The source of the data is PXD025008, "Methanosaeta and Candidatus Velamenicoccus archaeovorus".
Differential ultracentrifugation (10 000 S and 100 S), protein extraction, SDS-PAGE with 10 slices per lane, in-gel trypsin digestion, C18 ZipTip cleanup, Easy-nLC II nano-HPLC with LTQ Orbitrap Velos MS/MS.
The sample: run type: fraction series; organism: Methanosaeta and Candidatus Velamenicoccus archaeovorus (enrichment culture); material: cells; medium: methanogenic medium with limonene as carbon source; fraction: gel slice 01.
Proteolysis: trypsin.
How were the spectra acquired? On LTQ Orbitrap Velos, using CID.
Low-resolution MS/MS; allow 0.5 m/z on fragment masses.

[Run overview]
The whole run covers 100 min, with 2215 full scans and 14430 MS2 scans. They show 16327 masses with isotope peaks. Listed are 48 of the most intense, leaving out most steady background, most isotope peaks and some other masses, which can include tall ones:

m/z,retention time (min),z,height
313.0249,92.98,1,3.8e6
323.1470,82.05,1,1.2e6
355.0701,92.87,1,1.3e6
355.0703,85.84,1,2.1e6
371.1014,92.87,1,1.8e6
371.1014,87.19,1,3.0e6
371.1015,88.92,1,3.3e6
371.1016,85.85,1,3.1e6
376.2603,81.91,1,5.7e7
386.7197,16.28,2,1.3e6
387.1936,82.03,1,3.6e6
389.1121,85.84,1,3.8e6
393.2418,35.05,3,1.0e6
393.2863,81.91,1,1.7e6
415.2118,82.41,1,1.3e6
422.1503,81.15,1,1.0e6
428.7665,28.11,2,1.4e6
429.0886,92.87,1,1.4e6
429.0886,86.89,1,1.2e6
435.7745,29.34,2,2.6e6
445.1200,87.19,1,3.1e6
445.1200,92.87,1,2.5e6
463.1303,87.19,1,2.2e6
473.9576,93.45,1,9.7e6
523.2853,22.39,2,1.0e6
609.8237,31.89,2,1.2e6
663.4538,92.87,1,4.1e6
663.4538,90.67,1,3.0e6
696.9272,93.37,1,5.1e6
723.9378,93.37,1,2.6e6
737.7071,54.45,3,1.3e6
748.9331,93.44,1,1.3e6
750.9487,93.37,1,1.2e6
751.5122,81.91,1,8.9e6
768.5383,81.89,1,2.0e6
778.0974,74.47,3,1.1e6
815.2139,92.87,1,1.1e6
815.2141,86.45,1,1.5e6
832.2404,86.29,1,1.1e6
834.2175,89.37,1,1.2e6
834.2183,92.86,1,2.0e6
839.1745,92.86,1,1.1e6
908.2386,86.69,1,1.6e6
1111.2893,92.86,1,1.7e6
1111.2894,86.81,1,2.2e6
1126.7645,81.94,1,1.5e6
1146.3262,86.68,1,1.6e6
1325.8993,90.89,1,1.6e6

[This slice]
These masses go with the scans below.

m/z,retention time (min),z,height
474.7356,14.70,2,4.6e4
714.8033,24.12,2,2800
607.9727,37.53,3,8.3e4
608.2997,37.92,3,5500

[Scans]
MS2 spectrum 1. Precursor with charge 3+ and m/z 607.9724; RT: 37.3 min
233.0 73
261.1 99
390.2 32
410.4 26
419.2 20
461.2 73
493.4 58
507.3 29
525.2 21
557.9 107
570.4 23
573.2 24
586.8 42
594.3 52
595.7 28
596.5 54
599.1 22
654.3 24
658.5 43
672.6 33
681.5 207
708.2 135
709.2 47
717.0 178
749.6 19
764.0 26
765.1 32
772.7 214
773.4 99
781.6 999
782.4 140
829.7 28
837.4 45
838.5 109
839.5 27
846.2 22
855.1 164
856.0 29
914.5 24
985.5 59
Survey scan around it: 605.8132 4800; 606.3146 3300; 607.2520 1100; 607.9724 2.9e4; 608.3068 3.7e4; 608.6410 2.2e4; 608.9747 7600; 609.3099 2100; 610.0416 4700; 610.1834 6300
Suggested sequence: IFEAPKDLAENSNVM(+15.99)K
How sure: 0.99
Interpreted peaks:
- 261.1: b2
- 390.2: b3
- 419.2: y7²⁺
- 461.2: b4
- 493.4: b9²⁺
- 507.3: y4
- 557.9: b10²⁺
- 594.3: y5
- 681.5: y12²⁺
- 708.2: y6
- 709.2: y6 M+1
- 717.0: y13²⁺
- 765.1: b14²⁺
- 772.7: y14-H2O²⁺ or y14-NH3²⁺
- 773.4: a7
- 781.6: y14²⁺
- 837.4: y7
- 838.5: b15²⁺
- 855.1: y15²⁺
- 914.5: b8
- 985.5: b9

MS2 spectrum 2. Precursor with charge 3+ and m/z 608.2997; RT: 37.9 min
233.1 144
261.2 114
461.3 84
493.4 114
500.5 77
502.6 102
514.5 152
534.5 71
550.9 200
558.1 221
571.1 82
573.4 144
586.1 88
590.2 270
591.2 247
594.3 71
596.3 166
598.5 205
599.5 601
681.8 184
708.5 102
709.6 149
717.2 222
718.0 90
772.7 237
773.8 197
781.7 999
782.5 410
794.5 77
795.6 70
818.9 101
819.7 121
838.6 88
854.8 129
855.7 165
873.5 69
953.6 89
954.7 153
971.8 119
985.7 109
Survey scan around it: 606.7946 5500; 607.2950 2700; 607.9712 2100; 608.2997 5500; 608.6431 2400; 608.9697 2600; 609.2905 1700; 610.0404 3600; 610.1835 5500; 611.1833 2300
Compared with scan 1, this peptide measures about 0.98 Da heavier. The peaks in common include that scan's b2, b4, b9, b9²⁺, b10²⁺, y5, y12²⁺ and y14²⁺.
Suggested sequence: IFEAPKDLAEN(+0.98)SNVM(+15.99)K
How sure: 0.85
Next best: IFEAPKDLAENSN(+0.98)VM(+15.99)K, 0.10
The fragments leave the site open.
Interpreted peaks (best match):
- 233.1: a2
- 261.2: b2
- 461.3: b4
- 493.4: b9²⁺
- 558.1: b10²⁺
- 571.1: y15³⁺
- 594.3: y5
- 681.8: y12²⁺
- 708.5: y13-H2O²⁺
- 709.6: y6
- 781.7: y14²⁺
- 855.7: y15²⁺
- 985.7: b9

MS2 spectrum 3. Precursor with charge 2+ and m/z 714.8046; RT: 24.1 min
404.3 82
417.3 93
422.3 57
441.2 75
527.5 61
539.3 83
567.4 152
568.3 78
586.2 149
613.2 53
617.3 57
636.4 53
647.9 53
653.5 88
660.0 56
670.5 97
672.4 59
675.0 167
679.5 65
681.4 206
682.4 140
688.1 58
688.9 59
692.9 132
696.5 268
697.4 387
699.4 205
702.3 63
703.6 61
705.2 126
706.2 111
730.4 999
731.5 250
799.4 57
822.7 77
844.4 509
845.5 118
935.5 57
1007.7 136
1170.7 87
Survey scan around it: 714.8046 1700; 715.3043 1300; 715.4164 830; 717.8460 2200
Suggested sequence: EEYYNPSEQNR
How sure: 0.99
Interpreted peaks:
- 404.3: b3-H2O
- 417.3: y3
- 422.3: b3
- 567.4: b4-H2O
- 681.4: b5-H2O
- 699.4: b5
- 730.4: y6
- 731.5: y6 M+1
- 844.4: y7
- 845.5: y7 M+1
- 1007.7: y8
- 1170.7: y9

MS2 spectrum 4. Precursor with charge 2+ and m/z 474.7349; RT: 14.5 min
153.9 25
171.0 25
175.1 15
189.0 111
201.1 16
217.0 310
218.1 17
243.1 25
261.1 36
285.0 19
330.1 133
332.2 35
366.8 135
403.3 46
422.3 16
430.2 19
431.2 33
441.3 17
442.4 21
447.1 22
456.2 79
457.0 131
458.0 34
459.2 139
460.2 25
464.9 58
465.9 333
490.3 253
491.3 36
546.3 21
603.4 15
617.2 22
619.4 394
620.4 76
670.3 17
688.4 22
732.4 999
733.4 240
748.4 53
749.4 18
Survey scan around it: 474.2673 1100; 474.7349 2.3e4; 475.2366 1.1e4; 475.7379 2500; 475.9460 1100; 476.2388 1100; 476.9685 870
Suggested sequence: SELESAAGGK
How sure: 0.99
Interpreted peaks:
- 189.0: a2
- 217.0: b2
- 243.1: y3-H2O
- 261.1: y3
- 330.1: b3
- 332.2: y4
- 366.8: y8²⁺
- 403.3: y5
- 459.2: b4
- 460.2: b4 M+1
- 465.9: prec-H2O²⁺
- 490.3: y6
- 491.3: y6 M+1
- 546.3: b5
- 617.2: b6
- 619.4: y7
- 620.4: y7 M+1
- 670.3: b7-H2O
- 688.4: b7
- 732.4: y8
- 733.4: y8 M+1

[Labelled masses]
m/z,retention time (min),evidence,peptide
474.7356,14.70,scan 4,SELESAAGGK
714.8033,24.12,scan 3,EEYYNPSEQNR
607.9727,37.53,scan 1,IFEAPKDLAENSNVM(+15.99)K
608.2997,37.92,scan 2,IFEAPKDLAEN(+0.98)SNVM(+15.99)K (site uncertain)